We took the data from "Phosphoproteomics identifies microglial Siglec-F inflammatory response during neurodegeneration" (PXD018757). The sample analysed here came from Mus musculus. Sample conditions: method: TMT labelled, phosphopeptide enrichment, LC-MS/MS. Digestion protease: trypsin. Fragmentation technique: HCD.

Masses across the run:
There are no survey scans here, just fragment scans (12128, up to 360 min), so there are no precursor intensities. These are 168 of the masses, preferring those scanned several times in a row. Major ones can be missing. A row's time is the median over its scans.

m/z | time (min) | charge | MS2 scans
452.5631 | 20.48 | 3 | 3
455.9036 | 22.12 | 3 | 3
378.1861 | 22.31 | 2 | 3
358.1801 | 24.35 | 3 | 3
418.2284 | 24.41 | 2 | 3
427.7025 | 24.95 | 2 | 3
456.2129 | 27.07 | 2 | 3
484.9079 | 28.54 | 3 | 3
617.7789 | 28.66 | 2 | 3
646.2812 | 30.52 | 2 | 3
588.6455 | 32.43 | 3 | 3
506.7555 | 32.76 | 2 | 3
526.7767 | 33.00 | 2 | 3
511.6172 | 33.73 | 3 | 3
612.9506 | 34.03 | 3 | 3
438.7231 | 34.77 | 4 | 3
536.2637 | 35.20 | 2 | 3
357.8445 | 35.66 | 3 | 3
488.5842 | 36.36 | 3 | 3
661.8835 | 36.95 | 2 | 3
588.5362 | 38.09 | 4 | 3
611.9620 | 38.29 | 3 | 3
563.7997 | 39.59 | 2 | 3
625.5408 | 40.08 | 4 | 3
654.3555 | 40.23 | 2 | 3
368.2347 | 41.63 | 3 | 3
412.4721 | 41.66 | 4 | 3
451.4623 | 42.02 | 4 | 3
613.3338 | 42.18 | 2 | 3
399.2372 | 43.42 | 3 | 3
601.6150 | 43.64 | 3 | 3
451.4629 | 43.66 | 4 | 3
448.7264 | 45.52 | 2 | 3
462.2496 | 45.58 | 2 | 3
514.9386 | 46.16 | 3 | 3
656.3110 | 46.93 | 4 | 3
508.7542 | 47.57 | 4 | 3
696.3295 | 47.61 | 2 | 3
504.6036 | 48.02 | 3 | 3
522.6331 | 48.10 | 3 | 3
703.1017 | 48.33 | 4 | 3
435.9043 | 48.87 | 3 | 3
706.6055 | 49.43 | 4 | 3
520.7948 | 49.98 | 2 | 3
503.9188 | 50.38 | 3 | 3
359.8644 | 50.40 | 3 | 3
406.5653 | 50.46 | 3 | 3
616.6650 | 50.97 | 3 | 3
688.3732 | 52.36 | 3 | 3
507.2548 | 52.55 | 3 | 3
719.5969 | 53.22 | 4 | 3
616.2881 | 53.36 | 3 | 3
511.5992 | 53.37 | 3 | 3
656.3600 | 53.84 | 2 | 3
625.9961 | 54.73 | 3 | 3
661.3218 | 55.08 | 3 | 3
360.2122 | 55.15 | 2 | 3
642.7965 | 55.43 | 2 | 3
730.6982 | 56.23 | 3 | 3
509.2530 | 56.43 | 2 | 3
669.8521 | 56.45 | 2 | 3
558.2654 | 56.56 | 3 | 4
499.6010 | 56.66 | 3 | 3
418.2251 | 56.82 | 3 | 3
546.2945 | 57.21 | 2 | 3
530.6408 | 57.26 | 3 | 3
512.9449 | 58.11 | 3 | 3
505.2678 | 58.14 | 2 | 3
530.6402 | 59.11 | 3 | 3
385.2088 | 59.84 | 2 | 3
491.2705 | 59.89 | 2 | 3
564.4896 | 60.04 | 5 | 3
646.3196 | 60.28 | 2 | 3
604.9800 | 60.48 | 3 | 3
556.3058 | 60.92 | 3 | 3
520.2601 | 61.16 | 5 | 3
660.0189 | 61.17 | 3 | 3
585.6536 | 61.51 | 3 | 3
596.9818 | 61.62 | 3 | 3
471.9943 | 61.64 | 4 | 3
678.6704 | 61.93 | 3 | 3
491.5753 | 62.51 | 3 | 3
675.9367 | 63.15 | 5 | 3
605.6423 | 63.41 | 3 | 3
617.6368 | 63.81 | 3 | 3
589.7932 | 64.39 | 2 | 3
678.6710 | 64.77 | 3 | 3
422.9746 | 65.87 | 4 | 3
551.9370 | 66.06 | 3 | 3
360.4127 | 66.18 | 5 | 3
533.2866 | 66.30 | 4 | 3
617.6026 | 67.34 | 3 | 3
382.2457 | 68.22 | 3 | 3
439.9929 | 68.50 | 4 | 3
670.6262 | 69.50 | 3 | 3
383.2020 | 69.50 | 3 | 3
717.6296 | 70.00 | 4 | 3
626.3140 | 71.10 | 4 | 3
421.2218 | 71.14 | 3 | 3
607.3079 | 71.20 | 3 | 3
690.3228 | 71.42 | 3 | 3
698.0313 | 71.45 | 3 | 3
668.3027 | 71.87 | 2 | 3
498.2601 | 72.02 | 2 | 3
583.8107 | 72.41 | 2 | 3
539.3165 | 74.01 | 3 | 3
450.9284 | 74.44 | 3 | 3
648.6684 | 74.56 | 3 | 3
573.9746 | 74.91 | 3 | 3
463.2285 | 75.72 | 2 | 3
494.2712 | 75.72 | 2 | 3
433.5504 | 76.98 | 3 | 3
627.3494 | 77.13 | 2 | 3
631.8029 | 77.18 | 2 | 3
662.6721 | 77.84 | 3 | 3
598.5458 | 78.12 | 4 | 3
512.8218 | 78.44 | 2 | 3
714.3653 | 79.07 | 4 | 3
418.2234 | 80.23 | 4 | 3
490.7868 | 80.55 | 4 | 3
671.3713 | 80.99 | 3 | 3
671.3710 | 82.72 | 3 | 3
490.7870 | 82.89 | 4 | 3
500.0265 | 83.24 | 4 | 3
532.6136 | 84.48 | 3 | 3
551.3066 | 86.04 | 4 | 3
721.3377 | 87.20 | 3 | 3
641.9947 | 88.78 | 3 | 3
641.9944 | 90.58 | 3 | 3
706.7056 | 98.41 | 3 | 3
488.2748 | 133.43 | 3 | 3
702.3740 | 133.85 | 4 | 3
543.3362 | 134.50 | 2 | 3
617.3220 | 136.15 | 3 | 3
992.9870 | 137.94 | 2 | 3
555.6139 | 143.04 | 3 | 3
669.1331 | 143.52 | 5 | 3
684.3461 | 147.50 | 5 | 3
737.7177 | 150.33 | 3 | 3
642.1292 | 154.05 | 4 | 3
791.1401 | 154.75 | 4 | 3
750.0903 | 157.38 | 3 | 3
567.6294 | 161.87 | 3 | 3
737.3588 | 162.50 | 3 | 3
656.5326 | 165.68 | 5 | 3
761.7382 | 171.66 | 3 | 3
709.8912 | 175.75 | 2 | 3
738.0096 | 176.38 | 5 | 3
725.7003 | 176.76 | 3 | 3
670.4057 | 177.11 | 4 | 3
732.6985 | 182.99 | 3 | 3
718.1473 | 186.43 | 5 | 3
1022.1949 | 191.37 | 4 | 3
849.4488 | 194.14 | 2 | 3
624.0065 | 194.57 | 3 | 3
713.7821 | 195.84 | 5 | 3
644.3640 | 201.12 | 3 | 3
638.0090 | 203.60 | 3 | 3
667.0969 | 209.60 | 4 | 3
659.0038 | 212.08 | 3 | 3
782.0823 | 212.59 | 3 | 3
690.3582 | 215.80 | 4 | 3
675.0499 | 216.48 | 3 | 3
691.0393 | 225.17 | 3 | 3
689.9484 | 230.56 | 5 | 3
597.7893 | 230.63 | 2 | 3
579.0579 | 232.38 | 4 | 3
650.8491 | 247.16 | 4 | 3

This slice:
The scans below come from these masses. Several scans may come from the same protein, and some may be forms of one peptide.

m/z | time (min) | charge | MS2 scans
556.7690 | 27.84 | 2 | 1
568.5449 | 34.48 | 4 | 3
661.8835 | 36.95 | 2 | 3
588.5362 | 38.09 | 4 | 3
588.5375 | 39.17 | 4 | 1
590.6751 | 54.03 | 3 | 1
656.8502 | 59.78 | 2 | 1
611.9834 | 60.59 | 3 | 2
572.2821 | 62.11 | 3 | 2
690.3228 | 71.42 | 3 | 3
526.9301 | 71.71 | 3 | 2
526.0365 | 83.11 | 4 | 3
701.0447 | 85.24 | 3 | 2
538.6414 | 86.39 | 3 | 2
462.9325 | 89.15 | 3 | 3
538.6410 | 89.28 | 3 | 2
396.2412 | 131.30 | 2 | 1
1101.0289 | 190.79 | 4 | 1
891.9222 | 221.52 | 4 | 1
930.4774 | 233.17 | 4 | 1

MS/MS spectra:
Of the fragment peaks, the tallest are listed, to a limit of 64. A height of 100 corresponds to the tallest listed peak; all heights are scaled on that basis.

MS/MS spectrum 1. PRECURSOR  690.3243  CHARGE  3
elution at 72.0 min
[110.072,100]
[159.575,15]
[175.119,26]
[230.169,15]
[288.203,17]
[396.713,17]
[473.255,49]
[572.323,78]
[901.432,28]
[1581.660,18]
Matched peaks:
* 175.119 = y1
* 288.203 = y2
* 473.255 = b2
* 572.323 = b3
* 901.432 = y8-H3PO4
* 396.713 = b5-H2O++
* 110.072 = imm. H
* 230.169 = tag ion
Ranking: {"(+229.16)-NEVHTM(+15.99)LGQS(+79.97)TEEIR": "about even", "(+229.16)-NEVHTM(+15.99)LGQST(+79.97)EEIR": "less likely", "(+229.16)-NEVHT(+79.97)M(+15.99)LGQSTEEIR": "less likely"}
Same sequence; the site is what is uncertain.
Protein: Apolipoprotein E (Apoe, P08226)

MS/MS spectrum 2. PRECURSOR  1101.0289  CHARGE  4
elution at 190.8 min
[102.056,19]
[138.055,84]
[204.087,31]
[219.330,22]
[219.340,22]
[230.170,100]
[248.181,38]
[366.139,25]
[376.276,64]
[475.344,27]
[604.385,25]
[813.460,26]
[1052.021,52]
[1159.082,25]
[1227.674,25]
Matched peaks: nothing assigned
Ranking: unknown

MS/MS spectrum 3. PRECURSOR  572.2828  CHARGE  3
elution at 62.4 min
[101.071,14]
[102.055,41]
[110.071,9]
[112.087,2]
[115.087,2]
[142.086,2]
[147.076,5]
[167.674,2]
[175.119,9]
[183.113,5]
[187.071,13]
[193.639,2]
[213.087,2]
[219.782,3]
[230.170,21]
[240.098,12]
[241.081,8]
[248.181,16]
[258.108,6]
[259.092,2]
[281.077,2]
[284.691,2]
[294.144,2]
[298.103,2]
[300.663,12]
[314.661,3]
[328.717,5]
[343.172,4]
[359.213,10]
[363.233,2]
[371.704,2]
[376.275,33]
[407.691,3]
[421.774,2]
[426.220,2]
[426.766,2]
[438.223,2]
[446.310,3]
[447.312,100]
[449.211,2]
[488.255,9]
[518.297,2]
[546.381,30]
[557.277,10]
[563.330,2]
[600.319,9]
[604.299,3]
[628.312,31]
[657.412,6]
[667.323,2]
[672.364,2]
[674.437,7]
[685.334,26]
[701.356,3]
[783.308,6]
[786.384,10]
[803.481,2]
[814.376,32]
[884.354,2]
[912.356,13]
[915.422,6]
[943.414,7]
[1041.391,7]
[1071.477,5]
Matched peaks:
* 376.275 = y1
* 447.312 = y2
* 546.381 = y3
* 674.437 = y4
* 803.481 = y5
* 359.213 = b1
* 488.255 = b2
* 783.308 = b5
* 912.356 = b6
* 1041.391 = b7
* 657.412 = y4-NH3
* 557.277 = b3-H3PO4
* 628.312 = b4-H3PO4
* 685.334 = b5-H3PO4
* 814.376 = b6-H3PO4
* 943.414 = b7-H3PO4
* 1071.477 = b8-H3PO4
* 884.354 = a6
* 187.071 = internal GE
* 240.098 = internal EQ-H2O
* 241.081 = internal EE-H2O
* 258.108 = internal EQ
* 259.092 = internal EE
* 101.071 = imm. Q
* 102.055 = imm. E
* 230.170 = tag ion
Ranking: {"(+229.16)-EES(+79.97)AGEEQVAK(+229.16)": "almost certain"}
Protein: Neurofilament light polypeptide (Nefl, P08551)

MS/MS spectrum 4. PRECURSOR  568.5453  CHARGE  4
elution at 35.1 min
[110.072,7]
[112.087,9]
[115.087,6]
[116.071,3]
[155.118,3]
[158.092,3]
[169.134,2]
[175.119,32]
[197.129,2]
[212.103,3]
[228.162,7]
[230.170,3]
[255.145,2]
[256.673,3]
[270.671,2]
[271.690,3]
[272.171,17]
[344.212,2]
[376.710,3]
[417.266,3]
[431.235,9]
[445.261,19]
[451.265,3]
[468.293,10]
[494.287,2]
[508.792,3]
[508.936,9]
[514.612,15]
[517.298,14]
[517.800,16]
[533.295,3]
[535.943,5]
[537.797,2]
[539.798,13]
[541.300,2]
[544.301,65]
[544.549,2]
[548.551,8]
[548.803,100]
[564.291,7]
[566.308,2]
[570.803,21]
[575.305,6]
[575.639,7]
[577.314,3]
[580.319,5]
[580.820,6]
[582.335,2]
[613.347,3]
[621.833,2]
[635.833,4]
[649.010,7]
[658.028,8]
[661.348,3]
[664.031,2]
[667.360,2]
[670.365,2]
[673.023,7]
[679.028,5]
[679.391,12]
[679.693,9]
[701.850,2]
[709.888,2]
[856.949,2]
Matched peaks:
* 175.119 = y1
* 468.293 = y4
* 582.335 = y5
* 679.391 = y6
* 517.298 = y9++
* 344.212 = b2
* 445.261 = b3
* 613.347 = b5
* 670.365 = b6
* 158.092 = y1-NH3
* 451.265 = y4-NH3
* 508.792 = y9-NH3++
* 580.319 = y11-H3PO4++
* 570.803 = b11-H3PO4++
* 417.266 = a3
* 564.291 = prec-NH3++++
* 566.308 = internal PTRPN
* 112.087 = imm. R-NH3
* 230.170 = tag ion
* 517.800 = y9++ M+1
* 580.820 = y11-H3PO4++ M+1
Ranking: {"(+229.16)-GGTPAGSTRGS(+79.97)PTRPNPPVR": "almost certain"}
Protein: Dihydropyrimidinase-related protein 3 (Dpysl3, Q62188)

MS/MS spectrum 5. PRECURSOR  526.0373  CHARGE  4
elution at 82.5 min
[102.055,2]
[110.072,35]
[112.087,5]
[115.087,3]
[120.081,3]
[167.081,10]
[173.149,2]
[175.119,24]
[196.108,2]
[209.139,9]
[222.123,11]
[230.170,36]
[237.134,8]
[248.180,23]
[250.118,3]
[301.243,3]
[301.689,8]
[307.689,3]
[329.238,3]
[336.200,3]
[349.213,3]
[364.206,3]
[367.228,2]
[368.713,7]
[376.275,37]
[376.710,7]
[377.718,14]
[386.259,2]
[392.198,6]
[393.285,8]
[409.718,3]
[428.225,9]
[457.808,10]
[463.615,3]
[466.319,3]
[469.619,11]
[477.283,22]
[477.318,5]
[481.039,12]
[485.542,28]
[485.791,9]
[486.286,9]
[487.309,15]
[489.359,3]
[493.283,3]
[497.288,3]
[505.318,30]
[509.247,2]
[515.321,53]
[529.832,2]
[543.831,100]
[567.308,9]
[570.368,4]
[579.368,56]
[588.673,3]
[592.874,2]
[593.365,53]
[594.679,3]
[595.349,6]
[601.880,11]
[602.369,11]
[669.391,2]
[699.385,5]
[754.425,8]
Matched peaks:
* 376.275 = y1
* 505.318 = y2
* 602.369 = y3
* 301.689 = y3++
* 329.238 = b1
* 393.285 = b3++
* 457.808 = b4++
* 515.321 = b5++
* 543.831 = b6++
* 593.365 = b7++
* 487.309 = y2-H2O
* 336.200 = y4-H3PO4++
* 409.718 = y5-H3PO4++
* 301.243 = a1
* 102.055 = imm. E
* 230.170 = tag ion
Ranking: {"(+229.16)-VVK(+229.16)EDGVM(+15.99)S(+79.97)PEK(+229.16)": "almost certain"}
Protein: Reticulon-4 (Rtn4, Q99P72)

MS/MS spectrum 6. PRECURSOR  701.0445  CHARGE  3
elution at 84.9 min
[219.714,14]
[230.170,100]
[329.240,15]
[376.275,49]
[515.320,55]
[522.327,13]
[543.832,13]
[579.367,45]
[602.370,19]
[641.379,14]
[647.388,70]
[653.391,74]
Same neutral mass as scan 5, at another charge, but 2 min later. Shared peaks include scan 5's b1, b5++, b6++, y1 and y3.
Matched peaks:
* 376.275 = y1
* 602.370 = y3
* 329.240 = b1
* 515.320 = b5++
* 543.832 = b6++
* 230.170 = tag ion
Ranking: {"(+229.16)-VVK(+229.16)EDGVM(+15.99)S(+79.97)PEK(+229.16)": "highly likely"}
Protein: Reticulon-4 (Rtn4, Q99P72)

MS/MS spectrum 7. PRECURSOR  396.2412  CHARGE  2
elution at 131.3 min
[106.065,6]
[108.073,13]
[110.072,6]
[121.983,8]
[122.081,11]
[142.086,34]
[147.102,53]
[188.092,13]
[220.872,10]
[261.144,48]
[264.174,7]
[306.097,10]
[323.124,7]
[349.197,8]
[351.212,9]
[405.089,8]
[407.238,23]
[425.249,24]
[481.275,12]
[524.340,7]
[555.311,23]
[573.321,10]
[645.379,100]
Matched peaks: nothing assigned
Ranking: unknown

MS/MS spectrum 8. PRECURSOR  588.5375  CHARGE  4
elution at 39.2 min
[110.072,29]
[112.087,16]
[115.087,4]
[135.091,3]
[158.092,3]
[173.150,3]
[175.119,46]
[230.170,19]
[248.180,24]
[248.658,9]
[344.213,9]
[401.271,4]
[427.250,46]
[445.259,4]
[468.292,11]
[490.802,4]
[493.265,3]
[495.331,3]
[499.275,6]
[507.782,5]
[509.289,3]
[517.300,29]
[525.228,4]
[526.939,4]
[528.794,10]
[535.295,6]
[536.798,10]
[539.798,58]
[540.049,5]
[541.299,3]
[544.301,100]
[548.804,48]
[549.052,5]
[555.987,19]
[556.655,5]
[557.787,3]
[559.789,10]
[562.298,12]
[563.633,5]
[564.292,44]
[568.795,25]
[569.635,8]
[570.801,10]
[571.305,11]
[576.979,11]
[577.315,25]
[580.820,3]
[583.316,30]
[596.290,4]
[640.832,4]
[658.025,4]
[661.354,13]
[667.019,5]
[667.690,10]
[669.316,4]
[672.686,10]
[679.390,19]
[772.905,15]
Against scan 4, this peptide measures about 79.97 Da heavier. Shared peaks include scan 4's b2, y1, y4, y6 and y9++. Shifted by that mass: that scan's b3 to 525.228.
Matched peaks:
* 175.119 = y1
* 468.292 = y4
* 679.390 = y6
* 517.300 = y9++
* 344.213 = b2
* 525.228 = b3
* 158.092 = y1-NH3
* 427.250 = b3-H3PO4
* 112.087 = imm. R-NH3
* 230.170 = tag ion
Ranking: {"(+229.16)-GGT(+79.97)PAGSTRGS(+79.97)PTRPNPPVR": "about even", "(+229.16)-GGT(+79.97)PAGS(+79.97)TRGSPTRPNPPVR": "less likely", "(+229.16)-GGT(+79.97)PAGST(+79.97)RGSPTRPNPPVR": "less likely", "(+229.16)-GGT(+79.97)PAGSTRGSPT(+79.97)RPNPPVR": "less likely"}
Same sequence; the site is what is uncertain.
Protein: Dihydropyrimidinase-related protein 3 (Dpysl3, Q62188)

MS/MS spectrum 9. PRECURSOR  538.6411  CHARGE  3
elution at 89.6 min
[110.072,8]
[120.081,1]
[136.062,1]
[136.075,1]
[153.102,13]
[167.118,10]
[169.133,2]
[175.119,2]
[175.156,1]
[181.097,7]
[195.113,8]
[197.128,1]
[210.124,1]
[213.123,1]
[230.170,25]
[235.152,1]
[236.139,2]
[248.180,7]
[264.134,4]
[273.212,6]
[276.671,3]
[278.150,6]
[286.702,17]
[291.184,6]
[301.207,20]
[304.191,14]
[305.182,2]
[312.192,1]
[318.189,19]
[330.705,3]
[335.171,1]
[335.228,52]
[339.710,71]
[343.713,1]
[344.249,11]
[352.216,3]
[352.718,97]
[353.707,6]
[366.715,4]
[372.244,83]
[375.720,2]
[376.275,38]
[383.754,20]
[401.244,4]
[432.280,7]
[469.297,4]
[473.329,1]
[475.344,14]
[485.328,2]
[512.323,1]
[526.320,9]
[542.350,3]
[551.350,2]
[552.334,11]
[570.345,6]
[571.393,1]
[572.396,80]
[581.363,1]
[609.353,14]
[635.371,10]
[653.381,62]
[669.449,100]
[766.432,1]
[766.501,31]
Matched peaks:
* 376.275 = y1
* 475.344 = y2
* 572.396 = y3
* 286.702 = y3++
* 669.449 = y4
* 335.228 = y4++
* 766.501 = y5
* 383.754 = y5++
* 432.280 = y6++
* 301.207 = b1
* 372.244 = b2
* 469.297 = b3
* 570.345 = b4
* 552.334 = b4-H2O
* 653.381 = b5-H3PO4
* 273.212 = a1
* 344.249 = a2
* 542.350 = a4
* 167.118 = internal PP-CO
* 169.133 = internal PV-CO
* 195.113 = internal PP
* 197.128 = internal PV
* 230.170 = tag ion
Ranking: {"(+229.16)-AAPTT(+79.97)PPPPVK(+229.16)": "highly likely"}
Protein: NCK-interacting protein with SH3 domain (Nckipsd, Q9ESJ4)

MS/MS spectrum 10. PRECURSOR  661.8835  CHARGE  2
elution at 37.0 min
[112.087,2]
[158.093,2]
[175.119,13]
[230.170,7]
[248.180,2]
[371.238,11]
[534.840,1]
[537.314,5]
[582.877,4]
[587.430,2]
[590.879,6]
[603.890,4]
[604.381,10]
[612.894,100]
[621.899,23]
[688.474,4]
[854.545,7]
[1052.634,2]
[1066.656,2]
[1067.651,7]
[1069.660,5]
Matched peaks:
* 175.119 = y1
* 371.238 = y3
* 587.430 = b1
* 688.474 = b2
* 158.093 = y1-NH3
* 537.314 = y5-H3PO4
* 854.545 = b4-H3PO4
* 612.894 = prec-H3PO4++
* 112.087 = imm. R-NH3
* 230.170 = tag ion
Ranking: {"(+229.16)-K(+229.16)TPS(+79.97)PVR": "almost certain"}
Protein: Kinesin-like protein KIF1A (Kif1a, P33173)

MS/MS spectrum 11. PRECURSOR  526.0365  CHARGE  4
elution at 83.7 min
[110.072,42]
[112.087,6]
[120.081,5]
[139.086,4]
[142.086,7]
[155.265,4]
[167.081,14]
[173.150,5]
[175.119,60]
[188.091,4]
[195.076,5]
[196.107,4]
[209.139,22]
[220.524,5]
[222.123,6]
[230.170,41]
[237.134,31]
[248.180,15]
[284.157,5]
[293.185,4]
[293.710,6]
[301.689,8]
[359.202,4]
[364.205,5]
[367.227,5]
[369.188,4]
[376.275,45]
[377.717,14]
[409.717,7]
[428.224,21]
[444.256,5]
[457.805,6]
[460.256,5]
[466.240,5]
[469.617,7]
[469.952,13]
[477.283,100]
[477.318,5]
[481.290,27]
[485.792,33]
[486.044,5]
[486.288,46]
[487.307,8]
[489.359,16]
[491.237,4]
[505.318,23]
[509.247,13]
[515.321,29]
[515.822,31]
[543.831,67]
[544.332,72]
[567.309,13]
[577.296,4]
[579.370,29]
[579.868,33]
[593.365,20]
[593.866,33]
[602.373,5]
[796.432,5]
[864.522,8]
Same precursor as scan 5. The peaks in common include that scan's b4++, b5++, b6++, b7++, y1, y2, y3 and y3++.
Matched peaks:
* 376.275 = y1
* 505.318 = y2
* 602.373 = y3
* 301.689 = y3++
* 457.805 = b4++
* 515.321 = b5++
* 543.831 = b6++
* 593.365 = b7++
* 487.307 = y2-H2O
* 409.717 = y5-H3PO4++
* 230.170 = tag ion
* 515.822 = b5++ M+1
* 544.332 = b6++ M+1
Ranking: {"(+229.16)-VVK(+229.16)EDGVM(+15.99)S(+79.97)PEK(+229.16)": "almost certain"}
Protein: Reticulon-4 (Rtn4, Q99P72)

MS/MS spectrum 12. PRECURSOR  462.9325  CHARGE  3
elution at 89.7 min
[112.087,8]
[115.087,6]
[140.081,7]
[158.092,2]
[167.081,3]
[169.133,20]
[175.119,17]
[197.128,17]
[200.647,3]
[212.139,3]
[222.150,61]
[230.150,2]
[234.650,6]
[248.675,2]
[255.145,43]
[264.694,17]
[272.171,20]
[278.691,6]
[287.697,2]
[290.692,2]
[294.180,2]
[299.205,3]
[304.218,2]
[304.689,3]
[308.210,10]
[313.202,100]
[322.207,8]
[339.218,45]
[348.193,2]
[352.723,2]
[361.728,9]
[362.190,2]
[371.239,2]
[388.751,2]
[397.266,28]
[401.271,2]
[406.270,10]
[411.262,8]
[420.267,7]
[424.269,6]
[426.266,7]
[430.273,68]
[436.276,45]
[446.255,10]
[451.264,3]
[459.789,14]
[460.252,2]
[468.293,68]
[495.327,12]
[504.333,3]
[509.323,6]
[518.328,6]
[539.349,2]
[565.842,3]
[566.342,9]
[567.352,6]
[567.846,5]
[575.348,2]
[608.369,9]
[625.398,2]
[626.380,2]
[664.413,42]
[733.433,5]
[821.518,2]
Matched peaks:
* 175.119 = y1
* 272.171 = y2
* 371.239 = y3
* 468.293 = y4
* 234.650 = y4++
* 664.413 = y6
* 222.150 = b2++
* 278.691 = b3++
* 362.190 = b4++
* 460.252 = b6++
* 158.092 = y1-NH3
* 255.145 = y2-NH3
* 451.264 = y4-NH3
* 733.433 = y7-H3PO4
* 426.266 = b2-NH3
* 539.349 = b3-NH3
* 625.398 = b4-H3PO4
* 313.202 = b4-H3PO4++
* 361.728 = b5-H3PO4++
* 821.518 = b6-H3PO4
* 411.262 = b6-H3PO4++
* 459.789 = b7-H3PO4++
* 509.323 = b8-H3PO4++
* 430.273 = prec-H3PO4+++
* 169.133 = internal PV-CO
* 197.128 = internal PV
* 294.180 = internal PVP
* 112.087 = imm. R-NH3
Ranking: {"(+229.16)-GRLS(+79.97)PVPVPR": "almost certain"}
Protein: RNA-binding protein Raly (Raly, Q64012)

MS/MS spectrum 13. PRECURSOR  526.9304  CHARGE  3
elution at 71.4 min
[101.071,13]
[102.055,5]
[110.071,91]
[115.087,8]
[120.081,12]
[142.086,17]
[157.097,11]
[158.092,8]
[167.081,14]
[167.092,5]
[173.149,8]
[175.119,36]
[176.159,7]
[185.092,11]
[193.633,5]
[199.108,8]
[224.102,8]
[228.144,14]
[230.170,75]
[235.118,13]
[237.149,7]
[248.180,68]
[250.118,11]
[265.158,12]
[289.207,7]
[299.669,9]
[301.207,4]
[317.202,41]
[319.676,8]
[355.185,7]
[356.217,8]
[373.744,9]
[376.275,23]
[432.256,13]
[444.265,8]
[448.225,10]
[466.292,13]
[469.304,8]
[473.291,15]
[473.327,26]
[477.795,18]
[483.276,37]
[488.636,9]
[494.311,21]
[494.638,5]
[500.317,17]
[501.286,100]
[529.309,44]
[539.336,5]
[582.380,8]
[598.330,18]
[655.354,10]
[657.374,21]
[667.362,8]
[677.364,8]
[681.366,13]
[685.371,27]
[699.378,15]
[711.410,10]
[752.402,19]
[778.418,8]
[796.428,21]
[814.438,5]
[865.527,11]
Matched peaks:
* 175.119 = y1
* 432.256 = y4
* 529.309 = y5
* 265.158 = y5++
* 317.202 = b1
* 501.286 = b3
* 685.371 = b5
* 158.092 = y1-NH3
* 299.669 = y6-H3PO4++
* 699.378 = y7-H3PO4
* 796.428 = y8-H3PO4
* 483.276 = b3-H2O
* 667.362 = b5-H2O
* 289.207 = a1
* 473.291 = a3
* 657.374 = a5
* 230.170 = tag ion
Ranking: {"(+229.16)-SPSPSPTS(+79.97)PGSLR": "highly likely", "(+229.16)-SPSPSPT(+79.97)SPGSLR": "less likely"}
Same sequence; the site is what is uncertain.
Protein: Serine/threonine-protein kinase DCLK1 (Dclk1, Q9JLM8)

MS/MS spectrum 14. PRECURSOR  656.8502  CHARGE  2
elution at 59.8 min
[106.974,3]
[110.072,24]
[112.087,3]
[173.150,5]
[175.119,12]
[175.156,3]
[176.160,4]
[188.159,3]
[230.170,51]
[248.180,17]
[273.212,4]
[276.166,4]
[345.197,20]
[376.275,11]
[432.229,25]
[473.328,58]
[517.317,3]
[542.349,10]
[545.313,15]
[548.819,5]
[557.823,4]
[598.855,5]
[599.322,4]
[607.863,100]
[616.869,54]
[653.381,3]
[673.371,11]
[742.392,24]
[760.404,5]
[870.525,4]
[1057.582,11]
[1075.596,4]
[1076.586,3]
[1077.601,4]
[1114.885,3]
Matched peaks:
* 376.275 = y1
* 473.328 = y2
* 345.197 = b1
* 432.229 = b2
* 545.313 = b3
* 673.371 = b4
* 542.349 = y3-H3PO4
* 870.525 = y6-H3PO4
* 742.392 = b5-H3PO4
* 517.317 = a3
* 607.863 = prec-H3PO4++
* 230.170 = tag ion
Ranking: {"(+229.16)-DSIQS(+79.97)PK(+229.16)": "almost certain"}
Protein: Rab11 family-interacting protein 5 (Rab11fip5, Q8R361)

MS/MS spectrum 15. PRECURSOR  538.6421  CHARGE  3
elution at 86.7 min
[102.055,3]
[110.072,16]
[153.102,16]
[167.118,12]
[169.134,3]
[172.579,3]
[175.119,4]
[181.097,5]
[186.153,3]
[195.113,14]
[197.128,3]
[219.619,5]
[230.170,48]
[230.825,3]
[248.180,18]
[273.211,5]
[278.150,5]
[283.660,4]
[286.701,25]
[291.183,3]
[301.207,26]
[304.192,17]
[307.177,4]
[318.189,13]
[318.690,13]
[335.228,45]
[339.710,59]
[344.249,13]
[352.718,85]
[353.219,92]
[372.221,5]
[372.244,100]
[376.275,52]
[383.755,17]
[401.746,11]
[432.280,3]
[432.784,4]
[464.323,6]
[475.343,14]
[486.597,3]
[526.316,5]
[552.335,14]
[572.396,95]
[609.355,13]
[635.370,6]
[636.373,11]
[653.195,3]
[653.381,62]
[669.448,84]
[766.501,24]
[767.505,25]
Same precursor as scan 9, but 3 min earlier. The peaks in common include scan 9's y2, y3, y3++, y4, y4++, y5, y5++ and y6++.
Matched peaks:
* 376.275 = y1
* 475.343 = y2
* 572.396 = y3
* 286.701 = y3++
* 669.448 = y4
* 335.228 = y4++
* 766.501 = y5
* 383.755 = y5++
* 432.280 = y6++
* 301.207 = b1
* 372.244 = b2
* 552.335 = b4-H2O
* 653.381 = b5-H3PO4
* 273.211 = a1
* 344.249 = a2
* 167.118 = internal PP-CO
* 169.134 = internal PV-CO
* 195.113 = internal PP
* 197.128 = internal PV
* 230.170 = tag ion
Ranking: {"(+229.16)-AAPTT(+79.97)PPPPVK(+229.16)": "about even", "(+229.16)-AAPT(+79.97)TPPPPVK(+229.16)": "about even"}
Same sequence; the site is what is uncertain.
Protein: NCK-interacting protein with SH3 domain (Nckipsd, Q9ESJ4)

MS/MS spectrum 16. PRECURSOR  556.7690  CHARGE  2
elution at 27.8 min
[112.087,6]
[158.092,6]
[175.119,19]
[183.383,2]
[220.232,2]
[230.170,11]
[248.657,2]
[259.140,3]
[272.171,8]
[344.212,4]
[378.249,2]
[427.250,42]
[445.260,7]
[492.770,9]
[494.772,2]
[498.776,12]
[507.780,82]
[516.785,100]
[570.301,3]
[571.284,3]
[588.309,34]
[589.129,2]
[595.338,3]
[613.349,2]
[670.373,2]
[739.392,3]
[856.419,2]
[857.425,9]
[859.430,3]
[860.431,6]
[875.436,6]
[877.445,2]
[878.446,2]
Matched peaks:
* 175.119 = y1
* 588.309 = y6
* 344.212 = b2
* 158.092 = y1-NH3
* 259.140 = y2-NH3
* 570.301 = y6-H2O
* 571.284 = y6-NH3
* 427.250 = b3-H3PO4
* 595.338 = b5-H3PO4
* 739.392 = b7-H3PO4
* 507.780 = prec-H3PO4++
* 112.087 = imm. R-NH3
* 230.170 = tag ion
Ranking: {"(+229.16)-GGT(+79.97)PAGSTR": "highly likely"}
Protein: Dihydropyrimidinase-related protein 3 (Dpysl3, Q62188)

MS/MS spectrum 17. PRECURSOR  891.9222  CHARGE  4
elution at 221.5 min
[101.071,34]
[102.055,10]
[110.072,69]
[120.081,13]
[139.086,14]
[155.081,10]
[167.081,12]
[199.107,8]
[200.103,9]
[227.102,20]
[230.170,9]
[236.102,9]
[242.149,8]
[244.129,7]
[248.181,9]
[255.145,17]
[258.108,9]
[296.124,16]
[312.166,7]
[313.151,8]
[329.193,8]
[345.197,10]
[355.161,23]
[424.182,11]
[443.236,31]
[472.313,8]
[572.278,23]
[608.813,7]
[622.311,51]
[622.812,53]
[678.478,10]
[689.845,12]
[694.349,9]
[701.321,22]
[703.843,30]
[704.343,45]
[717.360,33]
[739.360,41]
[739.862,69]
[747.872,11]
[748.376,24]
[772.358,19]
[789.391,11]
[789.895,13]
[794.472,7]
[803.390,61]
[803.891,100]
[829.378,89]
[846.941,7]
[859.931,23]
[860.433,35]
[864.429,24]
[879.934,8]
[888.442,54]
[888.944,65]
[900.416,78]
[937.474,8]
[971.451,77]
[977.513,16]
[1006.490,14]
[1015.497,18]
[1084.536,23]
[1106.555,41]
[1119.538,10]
Matched peaks:
* 329.193 = y3
* 443.236 = y5
* 572.278 = y6
* 701.321 = y7
* 772.358 = y8
* 829.378 = y9
* 900.416 = y10
* 971.451 = y11
* 1084.536 = y12
* 345.197 = b1
* 717.360 = b5
* 864.429 = b6
* 977.513 = b7
* 1106.555 = b8
* 622.311 = b9++
* 703.843 = b10++
* 739.360 = b11++
* 803.390 = b12++
* 859.931 = b13++
* 888.442 = b14++
* 255.145 = y2-NH3
* 312.166 = y3-NH3
* 879.934 = b14-NH3++
* 155.081 = internal GP
* 199.107 = internal PE-CO
* 200.103 = internal AQ
* 227.102 = internal PE
* 242.149 = internal QL
* 258.108 = internal EQ
* 355.161 = internal PEQ
* 101.071 = imm. Q
* 102.055 = imm. E
* 110.072 = imm. H
* 120.081 = imm. F
* 230.170 = tag ion
* 622.812 = b9++ M+1
* 704.343 = b10++ M+1
* 739.862 = b11++ M+1
* 803.891 = b12++ M+1
* 860.433 = b13++ M+1
* 888.944 = b14++ M+1
Ranking: {"(+229.16)-DSLGDFIEHYAQLGPSS(+79.97)PEQLAAGAEEGGGPR": "highly likely", "(+229.16)-DSLGDFIEHYAQLGPS(+79.97)SPEQLAAGAEEGGGPR": "less likely"}
Same sequence; the site is what is uncertain.
Protein: Transcriptional regulator protein Pur-beta (Purb, O35295)

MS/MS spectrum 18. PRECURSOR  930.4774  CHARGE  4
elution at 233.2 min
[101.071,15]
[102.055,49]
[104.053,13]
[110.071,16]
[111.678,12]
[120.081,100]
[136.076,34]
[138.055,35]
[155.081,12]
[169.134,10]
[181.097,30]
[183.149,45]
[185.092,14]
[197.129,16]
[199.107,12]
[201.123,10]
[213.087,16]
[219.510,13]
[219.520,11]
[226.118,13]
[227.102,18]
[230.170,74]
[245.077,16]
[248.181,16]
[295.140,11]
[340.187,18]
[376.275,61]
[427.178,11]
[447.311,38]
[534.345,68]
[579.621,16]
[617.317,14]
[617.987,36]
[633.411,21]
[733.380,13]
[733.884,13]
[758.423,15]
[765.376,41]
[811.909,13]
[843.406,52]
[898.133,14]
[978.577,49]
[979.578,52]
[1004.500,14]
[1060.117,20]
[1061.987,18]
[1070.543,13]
Matched peaks:
* 376.275 = y1
* 447.311 = y2
* 534.345 = y3
* 633.411 = y4
* 978.577 = y7
* 765.376 = b9++
* 1061.987 = b14++
* 843.406 = b11-H3PO4++
* 340.187 = internal PIE
* 102.055 = imm. E
* 104.053 = imm. M
* 120.081 = imm. F
* 230.170 = tag ion
* 979.578 = y7 M+1
Ranking: {"(+229.16)-M(+15.99)K(+229.16)ESETFSDSS(+79.97)PIEIIDEFPTFVSAK(+229.16) selected as M+1": "more likely than not", "(+229.16)-M(+15.99)K(+229.16)ESETFSDS(+79.97)SPIEIIDEFPTFVSAK(+229.16) selected as M+1": "less likely"}
Same sequence; the site is what is uncertain.
Protein: Reticulon-4 (Rtn4, Q99P72), if the peptide is right

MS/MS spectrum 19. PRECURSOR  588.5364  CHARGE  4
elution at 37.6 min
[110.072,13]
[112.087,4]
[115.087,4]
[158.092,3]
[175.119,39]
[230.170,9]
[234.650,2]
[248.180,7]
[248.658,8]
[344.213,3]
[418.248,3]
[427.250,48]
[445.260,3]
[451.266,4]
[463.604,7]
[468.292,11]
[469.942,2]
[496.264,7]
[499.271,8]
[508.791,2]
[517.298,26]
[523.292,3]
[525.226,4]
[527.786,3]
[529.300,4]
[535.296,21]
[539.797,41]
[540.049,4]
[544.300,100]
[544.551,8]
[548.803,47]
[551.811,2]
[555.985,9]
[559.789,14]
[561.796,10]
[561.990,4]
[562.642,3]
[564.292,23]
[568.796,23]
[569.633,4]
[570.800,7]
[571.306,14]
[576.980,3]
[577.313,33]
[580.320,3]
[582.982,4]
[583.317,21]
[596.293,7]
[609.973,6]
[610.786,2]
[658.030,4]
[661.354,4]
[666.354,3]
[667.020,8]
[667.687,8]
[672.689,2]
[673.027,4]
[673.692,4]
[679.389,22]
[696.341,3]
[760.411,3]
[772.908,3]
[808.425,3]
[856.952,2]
Relative to scan 4, the neutral mass is about 79.96 Da heavier. Shared peaks include scan 4's b2, y1, y4, y6 and y9++. Shifted by that mass: that scan's b3 to 525.226.
Matched peaks:
* 175.119 = y1
* 468.292 = y4
* 234.650 = y4++
* 679.389 = y6
* 418.248 = y7++
* 517.298 = y9++
* 344.213 = b2
* 525.226 = b3
* 158.092 = y1-NH3
* 451.266 = y4-NH3
* 551.811 = y10-H3PO4++
* 580.320 = y11-H3PO4++
* 427.250 = b3-H3PO4
* 610.786 = b11-H3PO4++
* 112.087 = imm. R-NH3
* 230.170 = tag ion
Ranking: {"(+229.16)-GGT(+79.97)PAGSTRGS(+79.97)PTRPNPPVR": "highly likely"}
Protein: Dihydropyrimidinase-related protein 3 (Dpysl3, Q62188)

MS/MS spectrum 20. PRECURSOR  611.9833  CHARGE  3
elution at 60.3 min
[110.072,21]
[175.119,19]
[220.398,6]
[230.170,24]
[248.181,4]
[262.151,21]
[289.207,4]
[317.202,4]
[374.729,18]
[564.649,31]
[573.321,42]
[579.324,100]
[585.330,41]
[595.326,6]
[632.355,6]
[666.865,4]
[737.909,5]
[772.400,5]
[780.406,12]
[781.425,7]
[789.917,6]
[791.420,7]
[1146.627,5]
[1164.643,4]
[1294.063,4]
Matched peaks:
* 175.119 = y1
* 262.151 = y2
* 374.729 = y4++
* 1164.643 = y8
* 632.355 = y9++
* 317.202 = b1
* 1146.627 = y8-H2O
* 666.865 = y10-H2O++
* 737.909 = b10-H3PO4++
* 781.425 = b11-H3PO4++
* 289.207 = a1
* 579.324 = prec-H3PO4+++
* 230.170 = tag ion
Ranking: {"(+229.16)-SS(+79.97)SVTSIDK(+229.16)ESR": "about even", "(+229.16)-SSS(+79.97)VTSIDK(+229.16)ESR": "about even", "(+229.16)-S(+79.97)SSVTSIDK(+229.16)ESR": "less likely"}
Same sequence; the site is what is uncertain.
Protein: Syntaxin-binding protein 5 (Stxbp5, Q8K400)

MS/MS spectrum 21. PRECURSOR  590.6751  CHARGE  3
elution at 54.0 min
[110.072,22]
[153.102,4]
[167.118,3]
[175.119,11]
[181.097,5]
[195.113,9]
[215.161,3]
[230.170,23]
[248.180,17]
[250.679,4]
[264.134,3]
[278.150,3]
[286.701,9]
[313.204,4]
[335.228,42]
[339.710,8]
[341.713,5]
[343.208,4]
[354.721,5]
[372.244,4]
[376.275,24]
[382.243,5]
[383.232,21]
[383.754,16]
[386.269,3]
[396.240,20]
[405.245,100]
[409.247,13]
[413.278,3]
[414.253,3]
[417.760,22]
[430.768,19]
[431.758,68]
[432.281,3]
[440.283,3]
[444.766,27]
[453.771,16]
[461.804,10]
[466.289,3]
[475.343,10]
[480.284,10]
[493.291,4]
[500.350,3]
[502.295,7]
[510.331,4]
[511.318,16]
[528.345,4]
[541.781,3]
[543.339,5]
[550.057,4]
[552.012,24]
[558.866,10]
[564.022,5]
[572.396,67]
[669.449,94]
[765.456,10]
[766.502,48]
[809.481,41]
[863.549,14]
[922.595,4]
Against scan 9, this peptide measures about 156.10 Da heavier. Shared peaks include scan 9's y2, y3, y3++, y4, y4++, y5, y5++ and y6++. Shifted by that mass: scan 9's b2 to 528.345 (b3 here).
Matched peaks:
* 376.275 = y1
* 475.343 = y2
* 572.396 = y3
* 286.701 = y3++
* 669.449 = y4
* 335.228 = y4++
* 766.502 = y5
* 383.754 = y5++
* 863.549 = y6
* 432.281 = y6++
* 386.269 = b1
* 528.345 = b3
* 313.204 = b4++
* 440.283 = b2-NH3
* 510.331 = b3-H2O
* 511.318 = b3-NH3
* 354.721 = b5-H3PO4++
* 809.481 = b6-H3PO4
* 405.245 = b6-H3PO4++
* 453.771 = b7-H3PO4++
* 502.295 = b8-H3PO4++
* 500.350 = a3
* 167.118 = internal PP-CO
* 195.113 = internal PP
* 230.170 = tag ion
Ranking: {"(+229.16)-RAAPT(+79.97)TPPPPVK(+229.16)": "more likely than not", "(+229.16)-RAAPTT(+79.97)PPPPVK(+229.16)": "less likely"}
Same sequence; the site is what is uncertain.
Protein: NCK-interacting protein with SH3 domain (Nckipsd, Q9ESJ4)

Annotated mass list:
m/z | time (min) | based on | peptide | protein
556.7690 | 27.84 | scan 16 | (+229.16)-GGT(+79.97)PAGSTR | Dpysl3
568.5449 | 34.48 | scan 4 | (+229.16)-GGTPAGSTRGS(+79.97)PTRPNPPVR | Dpysl3
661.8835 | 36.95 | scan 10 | (+229.16)-K(+229.16)TPS(+79.97)PVR | Kif1a
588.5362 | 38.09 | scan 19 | (+229.16)-GGT(+79.97)PAGSTRGS(+79.97)PTRPNPPVR | Dpysl3
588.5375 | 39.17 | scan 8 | (+229.16)-GGT(+79.97)PAGSTRGS(+79.97)PTRPNPPVR (site uncertain) | Dpysl3
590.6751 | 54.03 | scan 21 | (+229.16)-RAAPT(+79.97)TPPPPVK(+229.16) (site uncertain) | Nckipsd
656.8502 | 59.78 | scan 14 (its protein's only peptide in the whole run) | (+229.16)-DSIQS(+79.97)PK(+229.16) | Rab11fip5 (rests on one peptide)
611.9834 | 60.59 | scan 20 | (+229.16)-SS(+79.97)SVTSIDK(+229.16)ESR (site uncertain) | Stxbp5
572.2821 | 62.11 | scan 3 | (+229.16)-EES(+79.97)AGEEQVAK(+229.16) | Nefl
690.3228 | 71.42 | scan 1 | (+229.16)-NEVHTM(+15.99)LGQS(+79.97)TEEIR (site uncertain) | Apoe
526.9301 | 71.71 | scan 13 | (+229.16)-SPSPSPTS(+79.97)PGSLR (site uncertain) | Dclk1
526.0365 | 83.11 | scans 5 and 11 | (+229.16)-VVK(+229.16)EDGVM(+15.99)S(+79.97)PEK(+229.16) | Rtn4
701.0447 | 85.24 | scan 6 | (+229.16)-VVK(+229.16)EDGVM(+15.99)S(+79.97)PEK(+229.16) | Rtn4
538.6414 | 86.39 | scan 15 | (+229.16)-AAPTT(+79.97)PPPPVK(+229.16) (site uncertain) | Nckipsd
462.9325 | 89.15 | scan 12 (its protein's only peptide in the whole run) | (+229.16)-GRLS(+79.97)PVPVPR | Raly (rests on one peptide)
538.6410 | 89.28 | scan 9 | (+229.16)-AAPTT(+79.97)PPPPVK(+229.16) | Nckipsd
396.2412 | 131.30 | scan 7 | not assigned | -
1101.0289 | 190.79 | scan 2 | not assigned | -
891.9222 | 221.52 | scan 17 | (+229.16)-DSLGDFIEHYAQLGPSS(+79.97)PEQLAAGAEEGGGPR (site uncertain) | Purb
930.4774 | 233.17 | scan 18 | (+229.16)-M(+15.99)K(+229.16)ESETFSDSS(+79.97)PIEIIDEFPTFVSAK(+229.16) selected as M+1 (uncertain) | Rtn4, if the peptide is right

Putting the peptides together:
- Scans 4, 8, 16 and 19: 2 peptides of Dihydropyrimidinase-related protein 3 (Dpysl3, Q62188). These scans cover residues 512-531 of its 570 residues.
- Scans 9, 15 and 21: 2 peptides of NCK-interacting protein with SH3 domain (Nckipsd, Q9ESJ4). These scans cover residues 169-180 of its 714 residues.